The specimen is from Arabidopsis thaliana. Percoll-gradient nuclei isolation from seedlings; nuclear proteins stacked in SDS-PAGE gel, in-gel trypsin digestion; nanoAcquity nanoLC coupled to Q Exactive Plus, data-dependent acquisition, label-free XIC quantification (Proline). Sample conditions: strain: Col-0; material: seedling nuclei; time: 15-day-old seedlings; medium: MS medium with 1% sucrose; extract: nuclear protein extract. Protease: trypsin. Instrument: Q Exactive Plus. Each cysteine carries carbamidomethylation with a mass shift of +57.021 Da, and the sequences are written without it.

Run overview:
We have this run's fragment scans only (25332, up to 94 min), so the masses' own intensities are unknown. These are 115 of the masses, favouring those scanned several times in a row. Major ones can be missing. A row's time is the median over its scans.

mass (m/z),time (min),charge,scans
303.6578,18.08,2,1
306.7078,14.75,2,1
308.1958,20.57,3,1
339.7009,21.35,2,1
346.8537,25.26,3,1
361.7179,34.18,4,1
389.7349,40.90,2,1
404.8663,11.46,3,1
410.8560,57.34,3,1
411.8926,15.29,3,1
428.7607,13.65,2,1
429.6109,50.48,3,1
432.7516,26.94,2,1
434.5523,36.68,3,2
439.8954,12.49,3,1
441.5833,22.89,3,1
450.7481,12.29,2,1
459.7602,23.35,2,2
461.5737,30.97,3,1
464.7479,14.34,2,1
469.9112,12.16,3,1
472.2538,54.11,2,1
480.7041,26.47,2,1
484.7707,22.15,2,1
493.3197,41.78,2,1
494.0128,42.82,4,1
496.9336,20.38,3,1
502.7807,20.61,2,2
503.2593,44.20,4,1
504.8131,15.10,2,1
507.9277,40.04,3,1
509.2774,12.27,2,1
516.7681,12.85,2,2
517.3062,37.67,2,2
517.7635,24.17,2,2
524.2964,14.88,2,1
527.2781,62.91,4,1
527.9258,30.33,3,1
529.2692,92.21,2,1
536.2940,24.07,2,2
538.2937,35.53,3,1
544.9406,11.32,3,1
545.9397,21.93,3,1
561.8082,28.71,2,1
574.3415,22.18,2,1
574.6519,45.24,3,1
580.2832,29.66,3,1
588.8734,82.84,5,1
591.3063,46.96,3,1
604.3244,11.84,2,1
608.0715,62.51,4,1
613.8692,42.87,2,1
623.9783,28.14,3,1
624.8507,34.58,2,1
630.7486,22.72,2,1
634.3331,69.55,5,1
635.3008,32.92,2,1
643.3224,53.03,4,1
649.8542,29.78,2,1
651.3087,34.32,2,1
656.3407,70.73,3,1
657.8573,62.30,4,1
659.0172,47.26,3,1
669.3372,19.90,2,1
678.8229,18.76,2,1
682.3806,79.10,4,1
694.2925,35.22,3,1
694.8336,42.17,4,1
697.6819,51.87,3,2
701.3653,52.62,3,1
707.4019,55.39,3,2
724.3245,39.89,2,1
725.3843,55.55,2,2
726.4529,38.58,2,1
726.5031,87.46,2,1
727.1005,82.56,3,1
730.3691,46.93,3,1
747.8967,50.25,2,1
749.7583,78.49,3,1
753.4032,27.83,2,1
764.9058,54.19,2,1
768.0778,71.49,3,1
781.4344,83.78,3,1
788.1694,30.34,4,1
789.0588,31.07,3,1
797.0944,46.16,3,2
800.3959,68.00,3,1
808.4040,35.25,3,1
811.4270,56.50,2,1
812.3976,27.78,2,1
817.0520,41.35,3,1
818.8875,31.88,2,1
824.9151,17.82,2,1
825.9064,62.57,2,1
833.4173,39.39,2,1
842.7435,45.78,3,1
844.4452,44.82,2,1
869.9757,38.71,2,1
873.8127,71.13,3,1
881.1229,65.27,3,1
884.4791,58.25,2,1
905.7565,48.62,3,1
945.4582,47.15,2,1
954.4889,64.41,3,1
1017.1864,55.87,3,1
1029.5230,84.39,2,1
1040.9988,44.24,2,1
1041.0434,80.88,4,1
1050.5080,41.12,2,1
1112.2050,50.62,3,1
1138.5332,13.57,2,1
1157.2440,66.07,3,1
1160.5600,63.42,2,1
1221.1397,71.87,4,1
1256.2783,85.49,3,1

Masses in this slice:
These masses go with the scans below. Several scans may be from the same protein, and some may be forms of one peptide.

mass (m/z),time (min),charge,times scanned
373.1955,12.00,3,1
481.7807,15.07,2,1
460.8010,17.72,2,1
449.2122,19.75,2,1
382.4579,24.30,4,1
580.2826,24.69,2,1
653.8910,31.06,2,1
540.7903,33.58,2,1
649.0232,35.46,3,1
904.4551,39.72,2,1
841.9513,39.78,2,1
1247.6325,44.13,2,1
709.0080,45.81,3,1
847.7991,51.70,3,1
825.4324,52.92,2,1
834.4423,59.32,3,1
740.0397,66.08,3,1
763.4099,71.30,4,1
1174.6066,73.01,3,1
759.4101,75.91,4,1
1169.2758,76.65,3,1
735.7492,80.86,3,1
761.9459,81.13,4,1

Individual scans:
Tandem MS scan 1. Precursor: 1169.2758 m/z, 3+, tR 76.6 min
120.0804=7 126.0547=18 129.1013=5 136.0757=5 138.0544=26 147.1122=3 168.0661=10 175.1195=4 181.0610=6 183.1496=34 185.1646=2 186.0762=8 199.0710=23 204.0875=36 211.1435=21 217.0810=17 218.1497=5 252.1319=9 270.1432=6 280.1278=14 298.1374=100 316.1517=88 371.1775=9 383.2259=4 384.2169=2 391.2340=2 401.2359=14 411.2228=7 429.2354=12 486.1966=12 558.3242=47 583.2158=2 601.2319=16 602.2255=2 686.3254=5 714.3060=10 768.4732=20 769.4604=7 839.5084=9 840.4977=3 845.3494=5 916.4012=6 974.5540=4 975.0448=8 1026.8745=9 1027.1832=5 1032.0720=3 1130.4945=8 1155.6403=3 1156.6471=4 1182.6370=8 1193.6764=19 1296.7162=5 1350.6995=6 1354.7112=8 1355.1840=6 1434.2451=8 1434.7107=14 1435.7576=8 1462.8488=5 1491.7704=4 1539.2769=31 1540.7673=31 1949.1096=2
Leading candidate: ESVLPICDDIMAVDWIADRIPGTVAPLPGSVAK, probability 90%
Source protein: Stress-response A/B barrel domain-containing protein UP3 (UP3, Q9SIP1)
What each peak is:
* 298.1374 = b(3)-H2O
* 316.1517 = b(3)
* 558.3242 = y(6)
* 183.1496 = internal-LP-CO
* 1539.2769 = y(29)++
* 199.0710 = b(2)-H2O
* 211.1435 = internal-LP
* 768.4732 = y(8)
* 1193.6764 = y(13)
* 217.0810 = b(2)
* 601.2319 = internal-PICDD
* 401.2359 = a(4)
* 429.2354 = b(4)
* 371.1775 = internal-PIC
* 839.5084 = y(9)
* 1434.2451 = y(27)++
* 1182.6370 = y(23)++
* 411.2228 = b(4)-H2O
* 1296.7162 = y(25)++
* 218.1497 = y(2)
* 1462.8488 = y(15)
* 129.1013 = y(1)-H2O
* 974.5540 = y(19)++
* 147.1122 = y(1)
* 1032.0720 = y(20)++

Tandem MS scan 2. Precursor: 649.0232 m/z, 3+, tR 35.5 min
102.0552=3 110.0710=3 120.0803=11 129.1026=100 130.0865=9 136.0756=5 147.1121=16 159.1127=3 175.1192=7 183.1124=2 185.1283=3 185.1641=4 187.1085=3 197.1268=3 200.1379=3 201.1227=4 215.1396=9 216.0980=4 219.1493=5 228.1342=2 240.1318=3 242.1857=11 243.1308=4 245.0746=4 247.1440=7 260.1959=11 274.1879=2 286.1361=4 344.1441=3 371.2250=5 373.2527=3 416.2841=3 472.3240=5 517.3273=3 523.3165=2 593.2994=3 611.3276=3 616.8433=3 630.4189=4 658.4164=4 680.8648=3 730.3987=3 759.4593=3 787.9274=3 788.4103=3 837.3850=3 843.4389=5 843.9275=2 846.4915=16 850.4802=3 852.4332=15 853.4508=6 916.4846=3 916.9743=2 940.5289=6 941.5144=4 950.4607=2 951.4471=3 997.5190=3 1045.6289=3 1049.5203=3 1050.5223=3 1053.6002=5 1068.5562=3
Leading candidate: LKEDVADEAKSEITGVIK, probability 99%
Source protein: Stress-response A/B barrel domain-containing protein UP3 (UP3, Q9SIP1)
What each peak is:
* 129.1026 = y(1)-H2O
* 846.4915 = y(8)
* 147.1121 = y(1)
* 852.4332 = y(16)++
* 242.1857 = b(2)
* 260.1959 = y(2)
* 130.0865 = y(1)-NH3
* 843.4389 = b(16)++
* 371.2250 = b(3)
* 630.4189 = y(6)
* 611.3276 = y(17)+++
* 344.1441 = internal-EDV
* 730.3987 = y(14)++
* 416.2841 = y(4)
* 759.4593 = y(7)
* 787.9274 = y(15)++
* 102.0552 = imm. E
* 1045.6289 = y(10)
* 517.3273 = y(5)
* 680.8648 = y(13)++
* 916.4846 = y(17)++
* 843.9275 = y(16)-NH3++
* 523.3165 = y(10)++

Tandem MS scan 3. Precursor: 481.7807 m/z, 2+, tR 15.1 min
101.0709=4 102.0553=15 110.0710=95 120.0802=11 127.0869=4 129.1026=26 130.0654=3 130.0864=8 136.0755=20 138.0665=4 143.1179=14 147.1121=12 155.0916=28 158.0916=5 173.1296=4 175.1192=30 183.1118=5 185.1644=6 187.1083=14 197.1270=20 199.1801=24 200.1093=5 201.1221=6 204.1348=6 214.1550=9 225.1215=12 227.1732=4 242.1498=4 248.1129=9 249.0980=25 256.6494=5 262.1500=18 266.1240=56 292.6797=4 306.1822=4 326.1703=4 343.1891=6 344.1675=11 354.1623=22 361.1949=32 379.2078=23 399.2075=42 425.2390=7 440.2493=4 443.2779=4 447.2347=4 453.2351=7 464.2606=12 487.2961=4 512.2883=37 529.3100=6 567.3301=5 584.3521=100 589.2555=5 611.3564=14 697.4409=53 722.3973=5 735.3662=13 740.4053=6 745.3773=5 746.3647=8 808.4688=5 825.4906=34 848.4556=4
Leading candidate: HQIPGLAAR, probability 99%
Source protein: soluble epoxide hydrolase (AT9943_LOCUS7772, A0A7G2EFD3)
What each peak is:
* 584.3521 = y(6)
* 110.0710 = imm. H
* 266.1240 = b(2)
* 697.4409 = y(7)
* 825.4906 = y(8)
* 361.1949 = b(3)-H2O
* 175.1192 = y(1)
* 249.0980 = b(2)-NH3
* 379.2078 = b(3)
* 248.1129 = b(2)-H2O
* 214.1550 = internal-QI-CO
* 567.3301 = y(6)-NH3
* 158.0916 = y(1)-NH3
* 808.4688 = y(8)-NH3
* 487.2961 = y(5)
* 101.0709 = imm. Q
* 292.6797 = y(6)++
* 242.1498 = internal-QI

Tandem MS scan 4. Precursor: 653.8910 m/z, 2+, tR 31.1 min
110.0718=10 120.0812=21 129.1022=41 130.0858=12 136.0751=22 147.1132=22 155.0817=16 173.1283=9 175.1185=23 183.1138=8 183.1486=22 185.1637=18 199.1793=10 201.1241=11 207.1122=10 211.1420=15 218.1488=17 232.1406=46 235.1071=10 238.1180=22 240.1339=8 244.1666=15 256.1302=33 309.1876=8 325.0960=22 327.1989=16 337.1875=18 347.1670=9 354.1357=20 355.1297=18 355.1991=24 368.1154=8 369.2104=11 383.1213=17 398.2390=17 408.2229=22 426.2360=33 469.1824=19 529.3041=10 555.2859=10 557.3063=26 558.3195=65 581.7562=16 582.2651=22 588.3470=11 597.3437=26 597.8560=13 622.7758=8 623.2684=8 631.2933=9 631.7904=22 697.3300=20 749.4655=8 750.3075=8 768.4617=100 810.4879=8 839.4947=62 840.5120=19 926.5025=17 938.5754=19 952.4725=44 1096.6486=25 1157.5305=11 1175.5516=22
Against scan 1, the neutral mass is about 2199.04 Da lighter. The peaks in common include scan 1's y(1), y(2), y(6), y(8) and y(9).
Leading candidate: IPGTVAPLPGSVAK, probability 99%
Source protein: Stress-response A/B barrel domain-containing protein UP3 (UP3, Q9SIP1)
What each peak is:
* 768.4617 = y(8)
* 558.3195 = y(6)
* 839.4947 = y(9)
* 129.1022 = y(1)-H2O
* 256.1302 = internal-PGT
* 426.2360 = internal-PGTVA
* 597.3437 = y(13)++
* 1096.6486 = y(12)
* 355.1991 = internal-PGTV
* 147.1132 = y(1)
* 183.1486 = a(2)
* 238.1180 = internal-PGT-H2O
* 938.5754 = y(10)
* 218.1488 = y(2)
* 327.1989 = y(7)-H2O++
* 211.1420 = b(2)
* 130.0858 = y(1)-NH3
* 201.1241 = y(2)-NH3
* 588.3470 = y(13)-H2O++
* 369.2104 = b(4)
* 749.4655 = b(8)

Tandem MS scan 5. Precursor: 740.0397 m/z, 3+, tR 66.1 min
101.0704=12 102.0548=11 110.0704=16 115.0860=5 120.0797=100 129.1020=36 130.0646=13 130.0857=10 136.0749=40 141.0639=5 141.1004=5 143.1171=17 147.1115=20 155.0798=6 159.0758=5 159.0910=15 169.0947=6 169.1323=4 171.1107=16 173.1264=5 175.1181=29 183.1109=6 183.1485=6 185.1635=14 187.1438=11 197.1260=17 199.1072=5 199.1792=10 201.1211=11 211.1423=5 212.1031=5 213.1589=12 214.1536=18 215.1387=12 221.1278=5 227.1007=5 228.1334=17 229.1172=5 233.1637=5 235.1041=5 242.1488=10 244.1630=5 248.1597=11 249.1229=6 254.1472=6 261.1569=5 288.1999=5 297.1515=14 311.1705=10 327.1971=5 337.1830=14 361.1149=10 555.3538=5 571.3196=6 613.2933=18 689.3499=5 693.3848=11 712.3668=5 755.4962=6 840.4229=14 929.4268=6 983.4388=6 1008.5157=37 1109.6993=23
Leading candidate: QIGMFTFTGLNPAQVSFMTK, probability 90%
Source protein: Aspartate aminotransferase 3, chloroplastic (ASP3, P46644)
What each peak is:
* 120.0797 = imm. F
* 1008.5157 = y(9)
* 129.1020 = y(1)-H2O
* 147.1115 = y(1)
* 613.2933 = y(5)
* 214.1536 = a(2)
* 840.4229 = y(7)
* 101.0704 = a(1)
* 248.1597 = y(2)
* 130.0857 = y(1)-NH3
* 242.1488 = b(2)
* 712.3668 = y(6)

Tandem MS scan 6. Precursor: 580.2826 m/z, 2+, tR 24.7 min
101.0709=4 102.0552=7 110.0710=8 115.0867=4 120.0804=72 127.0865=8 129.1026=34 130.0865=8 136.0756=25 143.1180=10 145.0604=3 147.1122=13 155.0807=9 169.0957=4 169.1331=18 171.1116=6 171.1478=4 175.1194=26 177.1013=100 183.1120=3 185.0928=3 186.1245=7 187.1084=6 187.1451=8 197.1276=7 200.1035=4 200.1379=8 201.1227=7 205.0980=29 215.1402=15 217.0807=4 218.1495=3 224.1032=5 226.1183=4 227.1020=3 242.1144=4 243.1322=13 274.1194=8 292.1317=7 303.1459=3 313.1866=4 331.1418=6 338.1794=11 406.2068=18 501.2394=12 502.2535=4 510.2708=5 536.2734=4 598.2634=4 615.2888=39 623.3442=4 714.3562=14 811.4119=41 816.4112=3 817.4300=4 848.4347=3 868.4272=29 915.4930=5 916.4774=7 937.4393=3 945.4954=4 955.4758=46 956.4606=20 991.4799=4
Leading candidate: GFSGPVNYYR, probability 99%
Source protein: soluble epoxide hydrolase (AT9943_LOCUS7772, A0A7G2EFD3)
What each peak is:
* 177.1013 = a(2)
* 120.0804 = imm. F
* 955.4758 = y(8)
* 811.4119 = y(6)
* 615.2888 = y(4)
* 868.4272 = y(7)
* 205.0980 = b(2)
* 175.1194 = y(1)
* 136.0756 = imm. Y
* 406.2068 = y(6)++
* 169.1331 = internal-PV-CO
* 714.3562 = y(5)
* 501.2394 = y(3)
* 338.1794 = y(2)
* 155.0807 = internal-GP
* 127.0865 = internal-GP-CO
* 274.1194 = b(3)-H2O
* 292.1317 = b(3)
* 197.1276 = internal-PV
* 331.1418 = b(4)-H2O
* 224.1032 = internal-SGP-H2O
* 242.1144 = internal-SGP
* 598.2634 = y(4)-NH3
* 937.4393 = y(8)-H2O
* 145.0604 = internal-SG

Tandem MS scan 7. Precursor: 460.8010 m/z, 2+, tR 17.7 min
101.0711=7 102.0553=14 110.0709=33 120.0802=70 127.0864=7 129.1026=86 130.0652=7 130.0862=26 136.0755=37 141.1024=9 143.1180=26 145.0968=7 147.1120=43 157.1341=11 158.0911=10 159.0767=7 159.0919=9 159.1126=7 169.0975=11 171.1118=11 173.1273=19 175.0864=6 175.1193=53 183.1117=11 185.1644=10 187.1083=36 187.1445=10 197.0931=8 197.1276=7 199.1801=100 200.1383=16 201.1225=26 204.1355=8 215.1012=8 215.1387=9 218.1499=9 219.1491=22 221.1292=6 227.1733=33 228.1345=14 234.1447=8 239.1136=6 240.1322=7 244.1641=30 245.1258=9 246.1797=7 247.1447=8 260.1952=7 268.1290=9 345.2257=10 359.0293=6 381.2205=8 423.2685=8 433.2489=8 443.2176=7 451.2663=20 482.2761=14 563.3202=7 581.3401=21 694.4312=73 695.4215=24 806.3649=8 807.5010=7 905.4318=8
Leading candidate: IILVTHPK, probability 99%
Source protein: Trafficking protein particle complex subunit (At1g51160, A0A384KVJ5)
What each peak is:
* 199.1801 = a(2)
* 129.1026 = y(1)-H2O
* 694.4312 = y(6)
* 147.1120 = y(1)
* 227.1733 = b(2)
* 110.0709 = imm. H
* 244.1641 = y(2)
* 130.0862 = y(1)-NH3
* 581.3401 = y(5)
* 451.2663 = internal-LVTH
* 482.2761 = y(4)
* 381.2205 = y(3)
* 807.5010 = y(7)
* 563.3202 = y(5)-H2O

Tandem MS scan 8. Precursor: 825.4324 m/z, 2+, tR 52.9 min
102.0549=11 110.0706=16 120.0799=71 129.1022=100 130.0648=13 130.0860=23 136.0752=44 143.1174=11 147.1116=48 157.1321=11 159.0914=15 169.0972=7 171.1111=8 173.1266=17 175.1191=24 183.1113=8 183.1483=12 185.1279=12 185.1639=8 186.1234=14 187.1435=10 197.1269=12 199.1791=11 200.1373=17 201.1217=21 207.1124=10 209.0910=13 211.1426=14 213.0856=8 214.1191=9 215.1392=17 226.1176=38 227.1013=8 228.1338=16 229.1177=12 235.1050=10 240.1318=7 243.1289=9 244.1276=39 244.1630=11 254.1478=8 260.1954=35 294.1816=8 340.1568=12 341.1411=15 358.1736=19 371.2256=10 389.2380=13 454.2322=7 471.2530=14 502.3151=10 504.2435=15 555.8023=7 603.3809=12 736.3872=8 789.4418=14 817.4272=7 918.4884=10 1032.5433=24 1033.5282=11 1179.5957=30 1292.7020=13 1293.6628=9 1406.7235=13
Leading candidate: DKNLFNEWTLELK, probability 99%
Source protein: Aspartate aminotransferase 3, chloroplastic (ASP3, P46644)
What each peak is:
* 129.1022 = y(1)-H2O
* 120.0799 = imm. F
* 147.1116 = y(1)
* 244.1276 = b(2)
* 226.1176 = b(2)-H2O
* 260.1954 = y(2)
* 1179.5957 = y(9)
* 1032.5433 = y(8)
* 130.0860 = y(1)-NH3
* 358.1736 = b(3)
* 200.1373 = internal-NL-CO
* 215.1392 = internal-TL
* 228.1338 = internal-NL
* 341.1411 = b(3)-NH3
* 504.2435 = internal-LFNE
* 159.0914 = imm. W
* 471.2530 = b(4)
* 789.4418 = y(6)
* 1406.7235 = y(11)
* 389.2380 = y(3)
* 197.1269 = internal-TL-H2O
* 340.1568 = b(3)-H2O
* 102.0549 = imm. E
* 371.2256 = y(3)-H2O
* 187.1435 = internal-TL-CO
* 502.3151 = y(4)
* 918.4884 = y(7)
* 227.1013 = b(2)-NH3
* 454.2322 = b(4)-NH3

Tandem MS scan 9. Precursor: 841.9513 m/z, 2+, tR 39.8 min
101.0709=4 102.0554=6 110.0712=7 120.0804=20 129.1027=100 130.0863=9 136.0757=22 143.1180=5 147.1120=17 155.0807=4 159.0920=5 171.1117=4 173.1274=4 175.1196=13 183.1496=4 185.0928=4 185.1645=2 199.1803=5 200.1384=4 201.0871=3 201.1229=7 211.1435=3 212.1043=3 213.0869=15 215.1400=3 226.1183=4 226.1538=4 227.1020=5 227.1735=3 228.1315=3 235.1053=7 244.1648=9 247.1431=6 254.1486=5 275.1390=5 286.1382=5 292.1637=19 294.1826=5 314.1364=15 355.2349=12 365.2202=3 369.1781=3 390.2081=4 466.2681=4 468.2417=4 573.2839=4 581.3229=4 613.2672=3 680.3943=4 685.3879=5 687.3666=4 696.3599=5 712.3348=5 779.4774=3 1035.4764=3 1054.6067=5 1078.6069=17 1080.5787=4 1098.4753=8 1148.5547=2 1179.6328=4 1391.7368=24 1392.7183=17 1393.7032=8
Leading candidate: YKPDTPMAVTITAFK, probability 99%
Source protein: Large ribosomal subunit protein uL11m (AXX17_At4g40520, A0A384KJP0)
What each peak is:
* 129.1027 = y(1)-H2O
* 1391.7368 = y(13)
* 136.0757 = imm. Y
* 120.0804 = imm. F
* 292.1637 = b(2)
* 1078.6069 = y(10)
* 147.1120 = y(1)
* 314.1364 = internal-PDT
* 130.0863 = y(1)-NH3
* 275.1390 = b(2)-NH3
* 696.3599 = y(13)++
* 294.1826 = y(2)
* 581.3229 = y(11)-H2O++
* 687.3666 = y(13)-H2O++
* 680.3943 = y(6)
* 466.2681 = y(4)
* 1179.6328 = y(11)
* 365.2202 = y(3)
* 613.2672 = internal-PDTPMA
* 779.4774 = y(7)

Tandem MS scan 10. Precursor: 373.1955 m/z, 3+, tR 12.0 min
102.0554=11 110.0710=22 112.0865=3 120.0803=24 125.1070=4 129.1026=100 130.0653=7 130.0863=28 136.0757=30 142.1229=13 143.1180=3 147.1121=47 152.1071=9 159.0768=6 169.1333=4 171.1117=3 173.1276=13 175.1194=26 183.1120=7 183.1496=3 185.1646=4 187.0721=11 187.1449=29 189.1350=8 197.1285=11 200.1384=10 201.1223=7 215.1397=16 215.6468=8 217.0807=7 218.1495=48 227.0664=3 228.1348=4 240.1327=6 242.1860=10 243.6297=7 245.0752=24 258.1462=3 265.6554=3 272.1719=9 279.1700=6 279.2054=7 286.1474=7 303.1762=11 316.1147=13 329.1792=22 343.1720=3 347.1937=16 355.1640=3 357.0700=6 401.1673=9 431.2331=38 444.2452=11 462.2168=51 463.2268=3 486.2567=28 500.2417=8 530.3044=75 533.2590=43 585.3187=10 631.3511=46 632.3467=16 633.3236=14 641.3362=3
Compared with scan 2, this peptide measures about 827.48 Da lighter. The peaks in common include that scan's b(2) and y(1). Moved by the same mass: scan 2's y(10) to 218.1495 (y(2) here).
Leading candidate: LKEDVADEAK, probability 99%
Source protein: Stress-response A/B barrel domain-containing protein UP3 (UP3, Q9SIP1)
What each peak is:
* 129.1026 = y(1)-H2O
* 462.2168 = y(4)
* 218.1495 = y(2)
* 147.1121 = y(1)
* 533.2590 = y(5)
* 130.0863 = y(1)-NH3
* 486.2567 = b(4)
* 329.1792 = y(3)-H2O
* 347.1937 = y(3)
* 316.1147 = internal-ADE
* 102.0554 = imm. E
* 242.1860 = b(2)
* 585.3187 = b(5)
* 200.1384 = y(2)-H2O
* 401.1673 = internal-DVAD
* 243.6297 = b(4)++
* 201.1223 = y(2)-NH3

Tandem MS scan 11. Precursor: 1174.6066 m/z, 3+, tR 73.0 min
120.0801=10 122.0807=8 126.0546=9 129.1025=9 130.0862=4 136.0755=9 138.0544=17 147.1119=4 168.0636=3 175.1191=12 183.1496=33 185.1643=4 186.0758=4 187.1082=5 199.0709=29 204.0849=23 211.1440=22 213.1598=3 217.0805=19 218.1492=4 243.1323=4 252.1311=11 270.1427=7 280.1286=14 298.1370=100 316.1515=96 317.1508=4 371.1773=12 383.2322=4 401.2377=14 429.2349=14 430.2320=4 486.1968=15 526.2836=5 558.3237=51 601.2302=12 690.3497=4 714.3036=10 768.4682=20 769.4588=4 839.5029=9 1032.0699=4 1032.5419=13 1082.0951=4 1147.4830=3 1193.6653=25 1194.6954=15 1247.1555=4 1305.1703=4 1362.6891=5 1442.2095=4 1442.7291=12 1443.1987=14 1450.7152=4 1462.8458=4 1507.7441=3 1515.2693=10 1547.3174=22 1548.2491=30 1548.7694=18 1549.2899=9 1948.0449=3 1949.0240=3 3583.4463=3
Relative to scan 1, the neutral mass is about 15.99 Da heavier. Recurring here: scan 1's y(1), y(2), y(6), y(8), y(9), y(13), y(15) and y(20)++.
Leading candidate: ESVLPICDDIM(ox)AVDWIADRIPGTVAPLPGSVAK, probability 90%
Source protein: Stress-response A/B barrel domain-containing protein UP3 (UP3, Q9SIP1)
What each peak is:
* 298.1370 = b(3)-H2O
* 316.1515 = b(3)
* 558.3237 = y(6)
* 183.1496 = internal-LP-CO
* 199.0709 = b(2)-H2O
* 1193.6653 = y(13)
* 211.1440 = internal-LP
* 1547.3174 = y(29)++
* 768.4682 = y(8)
* 217.0805 = b(2)
* 486.1968 = internal-PICD
* 401.2377 = a(4)
* 429.2349 = b(4)
* 601.2302 = internal-PICDD
* 129.1025 = y(1)-H2O
* 839.5029 = y(9)
* 187.1082 = internal-SV
* 526.2836 = b(5)
* 147.1119 = y(1)
* 185.1643 = internal-VL-CO
* 218.1492 = y(2)
* 130.0862 = y(1)-NH3
* 1247.1555 = y(24)++
* 1032.0699 = y(20)++
* 1462.8458 = y(15)
* 1442.2095 = y(27)++
* 213.1598 = internal-VL

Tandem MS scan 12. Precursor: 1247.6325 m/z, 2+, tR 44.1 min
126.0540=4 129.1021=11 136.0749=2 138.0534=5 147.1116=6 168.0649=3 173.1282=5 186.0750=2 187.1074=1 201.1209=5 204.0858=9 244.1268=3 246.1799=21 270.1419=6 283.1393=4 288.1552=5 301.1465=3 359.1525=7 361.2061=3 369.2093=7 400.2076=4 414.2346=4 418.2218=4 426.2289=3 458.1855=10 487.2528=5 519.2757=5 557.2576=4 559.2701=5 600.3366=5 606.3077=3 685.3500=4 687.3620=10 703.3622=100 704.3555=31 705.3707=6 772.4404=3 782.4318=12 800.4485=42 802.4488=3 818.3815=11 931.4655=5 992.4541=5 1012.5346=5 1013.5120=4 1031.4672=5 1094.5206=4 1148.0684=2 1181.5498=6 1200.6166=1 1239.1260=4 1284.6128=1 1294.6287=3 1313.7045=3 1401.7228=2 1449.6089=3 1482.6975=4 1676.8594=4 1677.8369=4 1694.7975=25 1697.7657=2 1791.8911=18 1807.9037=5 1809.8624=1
Leading candidate: SISVGDKLPDSTLSYLDPSTGDVK, probability 99%
Source protein: Peroxiredoxin-2E, chloroplastic (PRXIIE, Q949U7)
What each peak is:
* 703.3622 = y(7)
* 800.4485 = b(8)
* 1694.7975 = y(16)
* 246.1799 = y(2)
* 1791.8911 = b(17)
* 782.4318 = b(8)-H2O
* 818.3815 = y(8)
* 129.1021 = y(1)-H2O
* 687.3620 = b(7)
* 458.1855 = internal-PSTGD
* 369.2093 = b(4)-H2O
* 359.1525 = internal-SVGD
* 270.1419 = b(3)-H2O
* 147.1116 = y(1)
* 1181.5498 = y(11)
* 519.2757 = y(5)
* 173.1282 = a(2)
* 288.1552 = b(3)
* 201.1209 = b(2)
* 931.4655 = y(9)
* 559.2701 = b(6)
* 1012.5346 = b(10)
* 1807.9037 = y(17)
* 1482.6975 = y(14)
* 557.2576 = internal-PSTGDV
* 685.3500 = y(7)-H2O
* 1676.8594 = b(16)
* 418.2218 = y(4)
* 1239.1260 = parent-NH3++
* 1094.5206 = y(10)
* 414.2346 = internal-GDKL
* 301.1465 = internal-GDK
* 426.2289 = b(5)-H2O
* 606.3077 = y(6)
* 244.1268 = internal-DK
* 1294.6287 = y(12)
* 1313.7045 = b(13)
* 361.2061 = y(3)
* 136.0749 = imm. Y
* 187.1074 = internal-SV
* 1200.6166 = b(12)

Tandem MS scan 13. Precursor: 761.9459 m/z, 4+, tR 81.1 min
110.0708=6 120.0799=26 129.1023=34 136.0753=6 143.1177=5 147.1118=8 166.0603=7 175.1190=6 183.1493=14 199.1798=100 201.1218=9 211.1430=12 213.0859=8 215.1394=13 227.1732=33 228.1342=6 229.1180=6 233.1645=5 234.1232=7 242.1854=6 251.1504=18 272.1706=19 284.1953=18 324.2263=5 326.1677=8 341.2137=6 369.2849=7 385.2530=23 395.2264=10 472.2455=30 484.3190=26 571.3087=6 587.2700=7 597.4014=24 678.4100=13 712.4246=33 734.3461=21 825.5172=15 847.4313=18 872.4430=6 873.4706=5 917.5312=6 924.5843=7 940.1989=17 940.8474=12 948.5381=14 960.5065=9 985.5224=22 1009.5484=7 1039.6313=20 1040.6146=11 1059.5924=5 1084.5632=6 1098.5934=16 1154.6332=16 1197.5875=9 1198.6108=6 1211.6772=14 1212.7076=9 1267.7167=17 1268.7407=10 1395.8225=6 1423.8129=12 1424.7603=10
Leading candidate: LIGLVTSREEIPDLLKLDDVIDLVIPR, probability 99%
Source protein: Delta-1-pyrroline-5-carboxylate synthase A (P5CSA, P54887) (or a close relative)
What each peak is:
* 199.1798 = a(2)
* 712.4246 = y(6)
* 227.1732 = b(2)
* 484.3190 = y(4)
* 597.4014 = b(6)
* 385.2530 = y(3)
* 1039.6313 = y(9)
* 272.1706 = y(2)
* 284.1953 = b(3)
* 940.1989 = y(25)+++
* 1267.7167 = y(11)
* 1154.6332 = y(10)
* 1098.5934 = b(10)
* 825.5172 = y(7)
* 1211.6772 = b(11)
* 183.1493 = internal-IP-CO
* 211.1430 = internal-IP
* 201.1218 = internal-VT
* 326.1677 = internal-IPD
* 213.0859 = internal-PD
* 924.5843 = y(8)
* 229.1180 = internal-DL
* 175.1190 = y(1)
* 917.5312 = y(16)++
* 1395.8225 = y(12)
* 242.1854 = internal-LK

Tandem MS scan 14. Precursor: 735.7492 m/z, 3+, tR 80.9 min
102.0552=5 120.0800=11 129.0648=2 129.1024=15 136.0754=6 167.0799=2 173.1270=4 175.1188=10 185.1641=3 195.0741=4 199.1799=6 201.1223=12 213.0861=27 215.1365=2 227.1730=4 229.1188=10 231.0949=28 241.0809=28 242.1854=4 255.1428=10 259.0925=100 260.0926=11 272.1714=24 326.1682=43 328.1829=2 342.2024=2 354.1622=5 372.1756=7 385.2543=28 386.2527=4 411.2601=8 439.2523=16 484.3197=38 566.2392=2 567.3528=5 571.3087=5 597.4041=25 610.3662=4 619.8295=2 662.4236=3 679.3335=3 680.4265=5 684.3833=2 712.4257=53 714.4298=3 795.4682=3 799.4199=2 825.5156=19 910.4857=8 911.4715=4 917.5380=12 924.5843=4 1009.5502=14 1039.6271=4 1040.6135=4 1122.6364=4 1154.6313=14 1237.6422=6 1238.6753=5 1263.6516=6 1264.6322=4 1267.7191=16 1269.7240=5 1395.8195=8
Relative to scan 13, this peptide measures about 839.53 Da lighter. Shared peaks include that scan's y(6), y(7), y(8), y(9), y(10), y(11), y(12) and y(16)++.
Leading candidate: EEIPDLLKLDDVIDLVIPR, probability 99%
Source protein: Delta-1-pyrroline-5-carboxylate synthase A (P5CSA, P54887) (or a close relative)
What each peak is:
* 259.0925 = b(2)
* 712.4257 = y(6)
* 326.1682 = internal-IPD
* 484.3197 = y(4)
* 385.2543 = y(3)
* 231.0949 = a(2)
* 241.0809 = b(2)-H2O
* 213.0861 = internal-PD
* 597.4041 = y(5)
* 272.1714 = y(2)
* 825.5156 = y(7)
* 1267.7191 = y(11)
* 439.2523 = internal-IPDL
* 1154.6313 = y(10)
* 917.5380 = y(16)++
* 201.1223 = internal-DL-CO
* 229.1188 = internal-DL
* 255.1428 = y(2)-NH3
* 175.1188 = y(1)
* 1395.8195 = y(12)
* 372.1756 = b(3)
* 199.1799 = internal-LL-CO
* 1263.6516 = b(11)-H2O
* 354.1622 = b(3)-H2O
* 102.0552 = a(1)
* 924.5843 = y(8)
* 1039.6271 = y(9)
* 227.1730 = internal-LL
* 242.1854 = internal-LK
* 1264.6322 = b(11)-NH3
* 679.3335 = b(6)-H2O
* 566.2392 = b(5)-H2O
* 342.2024 = internal-DLL
* 328.1829 = internal-DVI

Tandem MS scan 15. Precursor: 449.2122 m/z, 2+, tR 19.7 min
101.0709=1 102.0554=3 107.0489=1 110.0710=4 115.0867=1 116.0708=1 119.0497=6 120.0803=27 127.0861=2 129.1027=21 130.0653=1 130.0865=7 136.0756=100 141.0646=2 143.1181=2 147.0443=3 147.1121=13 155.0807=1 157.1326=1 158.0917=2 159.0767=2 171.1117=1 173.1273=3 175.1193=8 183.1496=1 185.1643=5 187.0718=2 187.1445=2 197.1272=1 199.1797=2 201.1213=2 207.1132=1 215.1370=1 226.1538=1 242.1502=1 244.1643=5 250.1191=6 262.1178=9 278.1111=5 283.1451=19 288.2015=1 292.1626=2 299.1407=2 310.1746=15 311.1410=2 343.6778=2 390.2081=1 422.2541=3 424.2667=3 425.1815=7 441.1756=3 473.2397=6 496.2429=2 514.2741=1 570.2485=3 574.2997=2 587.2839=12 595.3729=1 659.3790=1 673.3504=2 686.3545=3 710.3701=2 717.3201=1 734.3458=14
Leading candidate: unassigned

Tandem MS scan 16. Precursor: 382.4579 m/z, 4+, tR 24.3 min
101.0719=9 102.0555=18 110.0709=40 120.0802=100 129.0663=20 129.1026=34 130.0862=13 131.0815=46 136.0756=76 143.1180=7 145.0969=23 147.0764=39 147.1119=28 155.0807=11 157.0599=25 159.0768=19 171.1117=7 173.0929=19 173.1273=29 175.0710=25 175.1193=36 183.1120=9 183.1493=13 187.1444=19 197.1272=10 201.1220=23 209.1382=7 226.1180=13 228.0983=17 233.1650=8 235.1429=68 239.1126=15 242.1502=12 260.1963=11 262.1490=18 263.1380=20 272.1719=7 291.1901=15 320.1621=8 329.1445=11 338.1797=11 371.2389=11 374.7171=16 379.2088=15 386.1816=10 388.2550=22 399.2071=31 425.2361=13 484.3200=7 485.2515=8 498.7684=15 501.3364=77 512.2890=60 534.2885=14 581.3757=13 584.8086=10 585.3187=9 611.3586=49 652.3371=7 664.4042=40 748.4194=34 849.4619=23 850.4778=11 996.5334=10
Leading candidate: ISSATAFTHVLHSR, probability 99%
Source protein: Stress-response A/B barrel domain-containing protein UP3 (UP3, Q9SIP1)
What each peak is:
* 120.0802 = imm. F
* 512.2890 = y(4)
* 611.3586 = y(5)
* 110.0709 = imm. H
* 175.1193 = y(1)
* 748.4194 = y(6)
* 399.2071 = y(3)
* 173.1273 = a(2)
* 201.1220 = b(2)
* 849.4619 = y(7)
* 262.1490 = y(2)
* 374.7171 = y(6)++
* 498.7684 = y(8)++
* 534.2885 = y(9)++
* 425.2361 = y(7)++
* 338.1797 = internal-THV
* 584.8086 = y(10)++
* 996.5334 = y(8)
* 386.1816 = internal-FTH
* 183.1120 = b(2)-H2O

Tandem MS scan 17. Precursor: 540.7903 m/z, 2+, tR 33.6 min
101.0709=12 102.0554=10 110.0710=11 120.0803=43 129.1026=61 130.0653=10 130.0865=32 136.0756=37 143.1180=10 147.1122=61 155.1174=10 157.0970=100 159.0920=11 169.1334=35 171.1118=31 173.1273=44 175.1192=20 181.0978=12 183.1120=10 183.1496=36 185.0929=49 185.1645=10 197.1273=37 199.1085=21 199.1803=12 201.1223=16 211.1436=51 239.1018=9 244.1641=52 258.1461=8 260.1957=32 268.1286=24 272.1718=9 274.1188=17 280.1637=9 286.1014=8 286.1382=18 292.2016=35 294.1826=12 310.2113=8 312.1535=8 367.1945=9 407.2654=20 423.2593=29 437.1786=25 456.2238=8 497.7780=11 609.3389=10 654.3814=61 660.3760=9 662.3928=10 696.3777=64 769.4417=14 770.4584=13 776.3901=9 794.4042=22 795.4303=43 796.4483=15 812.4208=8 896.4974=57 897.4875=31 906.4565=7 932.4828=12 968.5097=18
Leading candidate: SPTVSWYIK, probability 99%
Source protein: Large ribosomal subunit protein uL11m (AXX17_At4g40520, A0A384KJP0)
What each peak is:
* 157.0970 = a(2)
* 696.3777 = y(5)
* 147.1122 = y(1)
* 129.1026 = y(1)-H2O
* 896.4974 = y(7)
* 185.0929 = b(2)
* 795.4303 = y(6)
* 136.0756 = imm. Y
* 260.1957 = y(2)
* 130.0865 = y(1)-NH3
* 423.2593 = y(3)
* 437.1786 = internal-SWY
* 268.1286 = b(3)-H2O
* 286.1382 = b(3)
* 159.0920 = imm. W
* 609.3389 = y(4)
* 367.1945 = b(4)-H2O
* 258.1461 = a(3)

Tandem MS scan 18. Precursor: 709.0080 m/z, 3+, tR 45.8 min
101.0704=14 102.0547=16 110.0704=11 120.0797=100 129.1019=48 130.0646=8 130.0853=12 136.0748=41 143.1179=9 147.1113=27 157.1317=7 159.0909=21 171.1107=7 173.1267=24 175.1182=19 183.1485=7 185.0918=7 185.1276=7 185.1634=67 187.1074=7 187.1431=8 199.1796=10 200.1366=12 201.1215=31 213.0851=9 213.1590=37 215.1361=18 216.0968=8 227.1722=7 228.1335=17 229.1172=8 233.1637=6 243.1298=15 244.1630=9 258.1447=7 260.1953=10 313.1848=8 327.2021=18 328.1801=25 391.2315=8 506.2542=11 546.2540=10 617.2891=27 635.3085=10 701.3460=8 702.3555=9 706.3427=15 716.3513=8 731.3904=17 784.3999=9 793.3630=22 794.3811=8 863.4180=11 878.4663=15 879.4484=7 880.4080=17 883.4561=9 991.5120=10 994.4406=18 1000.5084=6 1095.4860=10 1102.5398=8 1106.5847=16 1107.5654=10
Leading candidate: VLNLEEGGAFTNSSAEDMLK, probability 99%
Source protein: Peroxiredoxin-2E, chloroplastic (PRXIIE, Q949U7)
What each peak is:
* 120.0797 = imm. F
* 185.1634 = a(2)
* 129.1019 = y(1)-H2O
* 213.1590 = b(2)
* 617.2891 = y(5)-H2O
* 147.1113 = y(1)
* 793.3630 = y(7)
* 994.4406 = y(9)
* 327.2021 = b(3)
* 228.1335 = internal-LN
* 880.4080 = y(8)
* 102.0547 = imm. E
* 706.3427 = y(6)
* 200.1366 = internal-LN-CO
* 130.0853 = y(1)-NH3
* 506.2542 = y(4)
* 260.1953 = y(2)
* 635.3085 = y(5)
* 1095.4860 = y(10)
* 883.4561 = b(9)
* 216.0968 = internal-TN
* 391.2315 = y(3)

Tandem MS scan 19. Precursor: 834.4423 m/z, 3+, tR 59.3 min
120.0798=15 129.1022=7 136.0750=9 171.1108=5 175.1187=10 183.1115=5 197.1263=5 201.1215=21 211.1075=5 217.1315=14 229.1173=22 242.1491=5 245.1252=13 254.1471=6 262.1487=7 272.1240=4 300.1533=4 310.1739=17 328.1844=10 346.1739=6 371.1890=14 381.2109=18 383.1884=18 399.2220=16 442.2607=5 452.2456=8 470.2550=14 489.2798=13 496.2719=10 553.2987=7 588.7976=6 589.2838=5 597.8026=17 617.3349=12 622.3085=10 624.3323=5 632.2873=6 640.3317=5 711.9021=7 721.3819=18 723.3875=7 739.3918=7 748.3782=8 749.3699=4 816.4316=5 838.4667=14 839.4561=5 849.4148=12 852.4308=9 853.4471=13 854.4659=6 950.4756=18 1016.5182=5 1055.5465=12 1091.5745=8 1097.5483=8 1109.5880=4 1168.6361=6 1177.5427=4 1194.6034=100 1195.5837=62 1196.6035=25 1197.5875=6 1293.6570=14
Leading candidate: EVVAAPGVELGSVVPFTTMQGAVSR, probability 99%
Source protein: Dihydrolipoyllysine-residue acetyltransferase component 5 of pyruvate dehydrogenase complex, chloroplastic (EMB3003, Q9C8P0)
What each peak is:
* 1194.6034 = y(11)
* 229.1173 = b(2)
* 201.1215 = a(2)
* 383.1884 = internal-PGVE
* 950.4756 = y(9)
* 381.2109 = b(4)-H2O
* 597.8026 = y(11)++
* 310.1739 = b(3)-H2O
* 399.2220 = b(4)
* 120.0798 = imm. F
* 1293.6570 = y(12)
* 470.2550 = b(5)
* 489.2798 = y(5)
* 245.1252 = y(2)-NH3
* 617.3349 = y(6)
* 849.4148 = y(8)
* 328.1844 = b(3)
* 175.1187 = y(1)
* 496.2719 = internal-PGVEL
* 852.4308 = b(9)
* 452.2456 = b(5)-H2O
* 748.3782 = y(7)
* 1091.5745 = b(12)-H2O
* 1097.5483 = y(10)
* 553.2987 = internal-PGVELG
* 262.1487 = y(2)
* 254.1471 = internal-PGV
* 588.7976 = y(11)-H2O++
* 346.1739 = internal-PFT
* 1016.5182 = y(20)++
* 624.3323 = b(7)
* 442.2607 = a(5)
* 589.2838 = y(11)-NH3++
* 816.4316 = y(16)-H2O++
* 242.1491 = internal-VAA
* 211.1075 = b(2)-H2O
* 171.1108 = internal-VA
* 197.1263 = internal-VP
* 1109.5880 = b(12)
* 300.1533 = internal-ELG

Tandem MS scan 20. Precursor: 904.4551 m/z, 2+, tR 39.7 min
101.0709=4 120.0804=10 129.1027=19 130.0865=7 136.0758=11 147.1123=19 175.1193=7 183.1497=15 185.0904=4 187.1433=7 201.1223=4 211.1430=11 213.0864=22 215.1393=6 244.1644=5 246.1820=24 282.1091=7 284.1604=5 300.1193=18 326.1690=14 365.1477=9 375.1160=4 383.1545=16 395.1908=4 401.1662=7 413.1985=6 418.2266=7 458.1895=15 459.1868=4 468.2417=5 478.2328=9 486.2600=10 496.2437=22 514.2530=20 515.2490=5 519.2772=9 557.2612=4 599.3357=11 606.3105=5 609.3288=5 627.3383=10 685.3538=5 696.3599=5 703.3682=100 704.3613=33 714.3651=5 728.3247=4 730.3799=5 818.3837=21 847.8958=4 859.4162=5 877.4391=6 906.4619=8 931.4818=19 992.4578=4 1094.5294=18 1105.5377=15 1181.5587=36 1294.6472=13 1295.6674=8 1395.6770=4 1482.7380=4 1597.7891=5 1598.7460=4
Against scan 12, this peptide measures about 686.35 Da lighter. Shared peaks include that scan's y(5), y(6), y(7), y(8), y(9), y(10), y(11) and y(12). Shifted by that mass: that scan's b(12) to 514.2530 (b(5) here), b(13) to 627.3383 (b(6) here), b(17) to 1105.5377 (b(10) here).
Leading candidate: LPDSTLSYLDPSTGDVK, probability 99%
Source protein: Peroxiredoxin-2E, chloroplastic (PRXIIE, Q949U7)
What each peak is:
* 703.3682 = y(7)
* 1181.5587 = y(11)
* 246.1820 = y(2)
* 213.0864 = internal-PD
* 496.2437 = b(5)-H2O
* 818.3837 = y(8)
* 514.2530 = b(5)
* 931.4818 = y(9)
* 147.1123 = y(1)
* 129.1027 = y(1)-H2O
* 300.1193 = internal-PDS
* 1094.5294 = y(10)
* 183.1497 = a(2)
* 458.1895 = internal-PSTGD
* 1105.5377 = b(10)
* 326.1690 = b(3)
* 1294.6472 = y(12)
* 599.3357 = a(6)
* 136.0758 = imm. Y
* 211.1430 = b(2)
* 627.3383 = b(6)
* 519.2772 = y(5)
* 401.1662 = internal-PDST
* 130.0865 = y(1)-NH3
* 187.1433 = internal-TL-CO
* 282.1091 = internal-PDS-H2O
* 418.2266 = y(4)
* 413.1985 = b(4)
* 877.4391 = b(8)
* 215.1393 = internal-TL
* 606.3105 = y(6)
* 609.3288 = b(6)-H2O
* 714.3651 = b(7)
* 859.4162 = b(8)-H2O
* 1597.7891 = y(15)
* 696.3599 = b(7)-H2O
* 685.3538 = y(7)-H2O
* 201.1223 = internal-LS
* 1395.6770 = y(13)
* 847.8958 = y(16)++
* 1482.7380 = y(14)
* 395.1908 = b(4)-H2O
* 185.0904 = internal-PS

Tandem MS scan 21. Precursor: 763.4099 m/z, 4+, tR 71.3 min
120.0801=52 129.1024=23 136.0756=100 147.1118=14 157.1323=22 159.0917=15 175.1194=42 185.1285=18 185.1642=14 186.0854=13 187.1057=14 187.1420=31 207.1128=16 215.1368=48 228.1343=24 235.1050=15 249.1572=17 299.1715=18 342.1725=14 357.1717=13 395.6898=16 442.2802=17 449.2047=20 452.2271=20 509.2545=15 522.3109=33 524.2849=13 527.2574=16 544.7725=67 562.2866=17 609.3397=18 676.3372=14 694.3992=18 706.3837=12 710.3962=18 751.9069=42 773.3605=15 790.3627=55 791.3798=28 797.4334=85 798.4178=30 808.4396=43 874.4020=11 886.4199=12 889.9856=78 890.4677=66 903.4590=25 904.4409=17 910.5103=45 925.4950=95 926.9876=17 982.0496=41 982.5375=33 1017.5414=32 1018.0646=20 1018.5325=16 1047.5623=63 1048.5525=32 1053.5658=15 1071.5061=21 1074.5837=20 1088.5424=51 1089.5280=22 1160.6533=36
Leading candidate: ITSM(ox)INNLNALAYLDQVLHISTSPLHR, probability 99%
Source protein: Stress-response A/B barrel domain-containing protein UP3 (UP3, Q9SIP1)
What each peak is:
* 136.0756 = imm. Y
* 925.4950 = y(16)++
* 797.4334 = y(7)
* 889.9856 = y(15)++
* 1047.5623 = y(9)
* 790.3627 = b(7)
* 1088.5424 = b(10)
* 215.1368 = b(2)
* 910.5103 = y(8)
* 808.4396 = y(14)++
* 175.1194 = y(1)
* 751.9069 = y(13)++
* 982.0496 = y(17)++
* 1160.6533 = y(10)
* 522.3109 = y(4)
* 1017.5414 = y(18)++
* 187.1420 = a(2)
* 903.4590 = b(8)
* 228.1343 = internal-IN
* 157.1323 = internal-AL-CO
* 1071.5061 = b(10)-NH3
* 1074.5837 = y(19)++
* 449.2047 = b(4)
* 609.3397 = y(5)
* 710.3962 = y(6)
* 185.1285 = internal-AL
* 299.1715 = internal-LNA
* 694.3992 = y(12)++
* 562.2866 = b(5)
* 773.3605 = b(7)-NH3
* 676.3372 = b(6)
* 524.2849 = y(9)++
* 186.0854 = internal-NA
* 886.4199 = b(8)-NH3

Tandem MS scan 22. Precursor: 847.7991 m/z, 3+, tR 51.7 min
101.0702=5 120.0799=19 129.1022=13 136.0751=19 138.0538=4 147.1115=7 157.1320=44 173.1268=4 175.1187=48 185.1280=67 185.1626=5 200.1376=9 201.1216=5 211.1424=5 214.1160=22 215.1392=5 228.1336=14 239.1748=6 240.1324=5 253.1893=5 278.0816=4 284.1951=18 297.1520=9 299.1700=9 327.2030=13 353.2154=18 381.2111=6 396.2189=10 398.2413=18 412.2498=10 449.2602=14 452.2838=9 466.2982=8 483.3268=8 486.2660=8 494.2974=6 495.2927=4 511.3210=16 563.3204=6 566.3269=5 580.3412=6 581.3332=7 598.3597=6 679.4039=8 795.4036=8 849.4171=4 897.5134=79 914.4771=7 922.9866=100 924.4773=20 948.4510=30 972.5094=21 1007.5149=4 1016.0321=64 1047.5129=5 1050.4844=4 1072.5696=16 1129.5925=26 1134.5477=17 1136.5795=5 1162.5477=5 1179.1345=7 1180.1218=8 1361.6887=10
Leading candidate: ALVNLSVPFSFRPTDPSVKPVDR, probability 90%
Source protein: soluble epoxide hydrolase (AT9943_LOCUS7772, A0A7G2EFD3)
What each peak is:
* 922.9866 = y(16)++
* 897.5134 = y(8)
* 185.1280 = b(2)
* 1016.0321 = y(18)++
* 175.1187 = y(1)
* 157.1320 = a(2)
* 1129.5925 = y(20)++
* 214.1160 = internal-VN
* 972.5094 = y(17)++
* 120.0799 = imm. F
* 398.2413 = b(4)
* 284.1951 = b(3)
* 1072.5696 = y(19)++
* 511.3210 = b(5)
* 449.2602 = y(8)++
* 228.1336 = internal-NL
* 327.2030 = internal-LVN
* 200.1376 = internal-NL-CO
* 299.1700 = y(5)-NH3++
* 486.2660 = y(4)
* 483.3268 = a(5)
* 679.4039 = b(7)-H2O
* 914.4771 = y(16)-NH3++
* 581.3332 = b(6)-NH3
* 1179.1345 = y(21)++
* 494.2974 = b(5)-NH3
* 580.3412 = b(6)-H2O
* 381.2111 = b(4)-NH3
* 598.3597 = b(6)
* 201.1216 = internal-LS
* 1007.5149 = y(18)-NH3++
* 173.1268 = internal-LS-CO

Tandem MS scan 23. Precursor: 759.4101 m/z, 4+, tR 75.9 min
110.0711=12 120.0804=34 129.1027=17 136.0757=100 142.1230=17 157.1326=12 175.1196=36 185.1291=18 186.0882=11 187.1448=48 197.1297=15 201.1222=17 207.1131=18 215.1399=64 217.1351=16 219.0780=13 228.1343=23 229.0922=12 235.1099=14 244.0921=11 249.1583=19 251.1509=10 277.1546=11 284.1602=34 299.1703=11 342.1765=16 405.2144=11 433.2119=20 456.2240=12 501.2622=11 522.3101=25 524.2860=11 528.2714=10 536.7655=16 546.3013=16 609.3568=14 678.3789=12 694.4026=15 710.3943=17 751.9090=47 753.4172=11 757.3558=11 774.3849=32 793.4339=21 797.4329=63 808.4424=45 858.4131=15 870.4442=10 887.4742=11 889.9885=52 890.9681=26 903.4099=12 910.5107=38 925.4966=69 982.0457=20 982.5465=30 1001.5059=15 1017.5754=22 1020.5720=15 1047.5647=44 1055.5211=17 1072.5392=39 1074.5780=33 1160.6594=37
Relative to scan 21, the neutral mass is about 16.00 Da lighter. The peaks in common include that scan's y(10), y(12)++, y(13)++, y(14)++, y(15)++, y(16)++, y(17)++ and y(19)++. Shifted by that mass: that scan's b(4) to 433.2119, b(5) to 546.3013, b(8) to 887.4742, b(10) to 1072.5392.
Leading candidate: ITSMINNLNALAYLDQVLHISTSPLHR, probability 99%
Source protein: Stress-response A/B barrel domain-containing protein UP3 (UP3, Q9SIP1)
What each peak is:
* 136.0757 = imm. Y
* 925.4966 = y(16)++
* 215.1399 = b(2)
* 797.4329 = y(7)
* 889.9885 = y(15)++
* 187.1448 = a(2)
* 751.9090 = y(13)++
* 808.4424 = y(14)++
* 1047.5647 = y(9)
* 1072.5392 = b(10)
* 910.5107 = y(8)
* 1160.6594 = y(10)
* 175.1196 = y(1)
* 284.1602 = b(3)-H2O
* 1074.5780 = y(19)++
* 774.3849 = b(7)
* 982.5465 = y(17)++ 13C
* 522.3101 = y(4)
* 228.1343 = internal-IN
* 1017.5754 = y(18)++
* 982.0457 = y(17)++
* 433.2119 = b(4)
* 249.1583 = internal-YL-CO
* 207.1131 = internal-AY-CO
* 185.1291 = internal-AL
* 1055.5211 = b(10)-NH3
* 710.3943 = y(6)
* 201.1222 = internal-IS
* 342.1765 = internal-INN
* 546.3013 = b(5)
* 197.1297 = b(2)-H2O
* 694.4026 = y(12)++
* 1001.5059 = b(9)
* 609.3568 = y(5)
* 235.1099 = internal-AY
* 157.1326 = internal-AL-CO
* 229.0922 = internal-NN
* 110.0711 = imm. H
* 456.2240 = internal-NNLN
* 524.2860 = y(9)++
* 277.1546 = internal-YL
* 299.1703 = internal-LNA
* 186.0882 = internal-NA
* 757.3558 = b(7)-NH3
* 244.0921 = internal-DQ
* 887.4742 = b(8)
* 405.2144 = a(4)
* 251.1509 = internal-LH
* 870.4442 = b(8)-NH3

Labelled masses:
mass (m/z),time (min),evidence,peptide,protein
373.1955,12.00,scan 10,LKEDVADEAK,UP3
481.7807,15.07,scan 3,HQIPGLAAR,soluble epoxide hydrolase (A0A7G2EFD3)
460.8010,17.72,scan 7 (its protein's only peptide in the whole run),IILVTHPK,Trafficking protein particle complex subunit (A0A384KVJ5) (rests on one peptide)
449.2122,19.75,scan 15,not assigned,-
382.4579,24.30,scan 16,ISSATAFTHVLHSR,UP3
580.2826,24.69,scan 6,GFSGPVNYYR,soluble epoxide hydrolase (A0A7G2EFD3)
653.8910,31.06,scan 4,IPGTVAPLPGSVAK,UP3
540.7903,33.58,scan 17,SPTVSWYIK,Large ribosomal subunit protein uL11m (A0A384KJP0)
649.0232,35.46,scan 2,LKEDVADEAKSEITGVIK,UP3
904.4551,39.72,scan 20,LPDSTLSYLDPSTGDVK,PRXIIE
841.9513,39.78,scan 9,YKPDTPMAVTITAFK,Large ribosomal subunit protein uL11m (A0A384KJP0)
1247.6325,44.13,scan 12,SISVGDKLPDSTLSYLDPSTGDVK,PRXIIE
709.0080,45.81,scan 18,VLNLEEGGAFTNSSAEDMLK,PRXIIE
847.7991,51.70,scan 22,ALVNLSVPFSFRPTDPSVKPVDR,soluble epoxide hydrolase (A0A7G2EFD3)
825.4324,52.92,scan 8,DKNLFNEWTLELK,ASP3
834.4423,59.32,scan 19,EVVAAPGVELGSVVPFTTMQGAVSR,EMB3003
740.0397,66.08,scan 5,QIGMFTFTGLNPAQVSFMTK,ASP3
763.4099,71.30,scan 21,ITSM(ox)INNLNALAYLDQVLHISTSPLHR,UP3
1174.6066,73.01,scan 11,ESVLPICDDIM(ox)AVDWIADRIPGTVAPLPGSVAK,UP3
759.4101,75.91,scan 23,ITSMINNLNALAYLDQVLHISTSPLHR,UP3
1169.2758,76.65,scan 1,ESVLPICDDIMAVDWIADRIPGTVAPLPGSVAK,UP3
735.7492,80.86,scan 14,EEIPDLLKLDDVIDLVIPR,P5CSA (or a close relative)
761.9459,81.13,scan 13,LIGLVTSREEIPDLLKLDDVIDLVIPR,P5CSA (or a close relative)

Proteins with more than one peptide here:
- Scans 1, 2, 4, 10, 11, 16, 21 and 23: 6 peptides of Stress-response A/B barrel domain-containing protein UP3 (UP3, Q9SIP1). These scans cover residues 66-106, 128-160 and 166-183 of its 263 residues.
- Scans 3, 6 and 22: 3 peptides of soluble epoxide hydrolase (AT9943_LOCUS7772, A0A7G2EFD3). These scans cover residues 41-49, 122-144 and 227-236 of its 321 residues.
- Scans 5 and 8: 2 peptides of Aspartate aminotransferase 3, chloroplastic (ASP3, P46644). These scans cover residues 349-361 and 393-412 of its 449 residues.
- Scans 9 and 17: 2 peptides of Large ribosomal subunit protein uL11m (AXX17_At4g40520, A0A384KJP0). These scans cover residues 57-71 and 81-89 of its 155 residues.
- Scans 12, 18 and 20: 3 peptides of Peroxiredoxin-2E, chloroplastic (PRXIIE, Q949U7). These scans cover residues 72-95 and 213-232 of its 234 residues.
- Scans 13 and 14: 2 peptides of Delta-1-pyrroline-5-carboxylate synthase A (P5CSA, P54887). These scans cover residues 464-490 of its 717 residues. Each could also come from a close relative.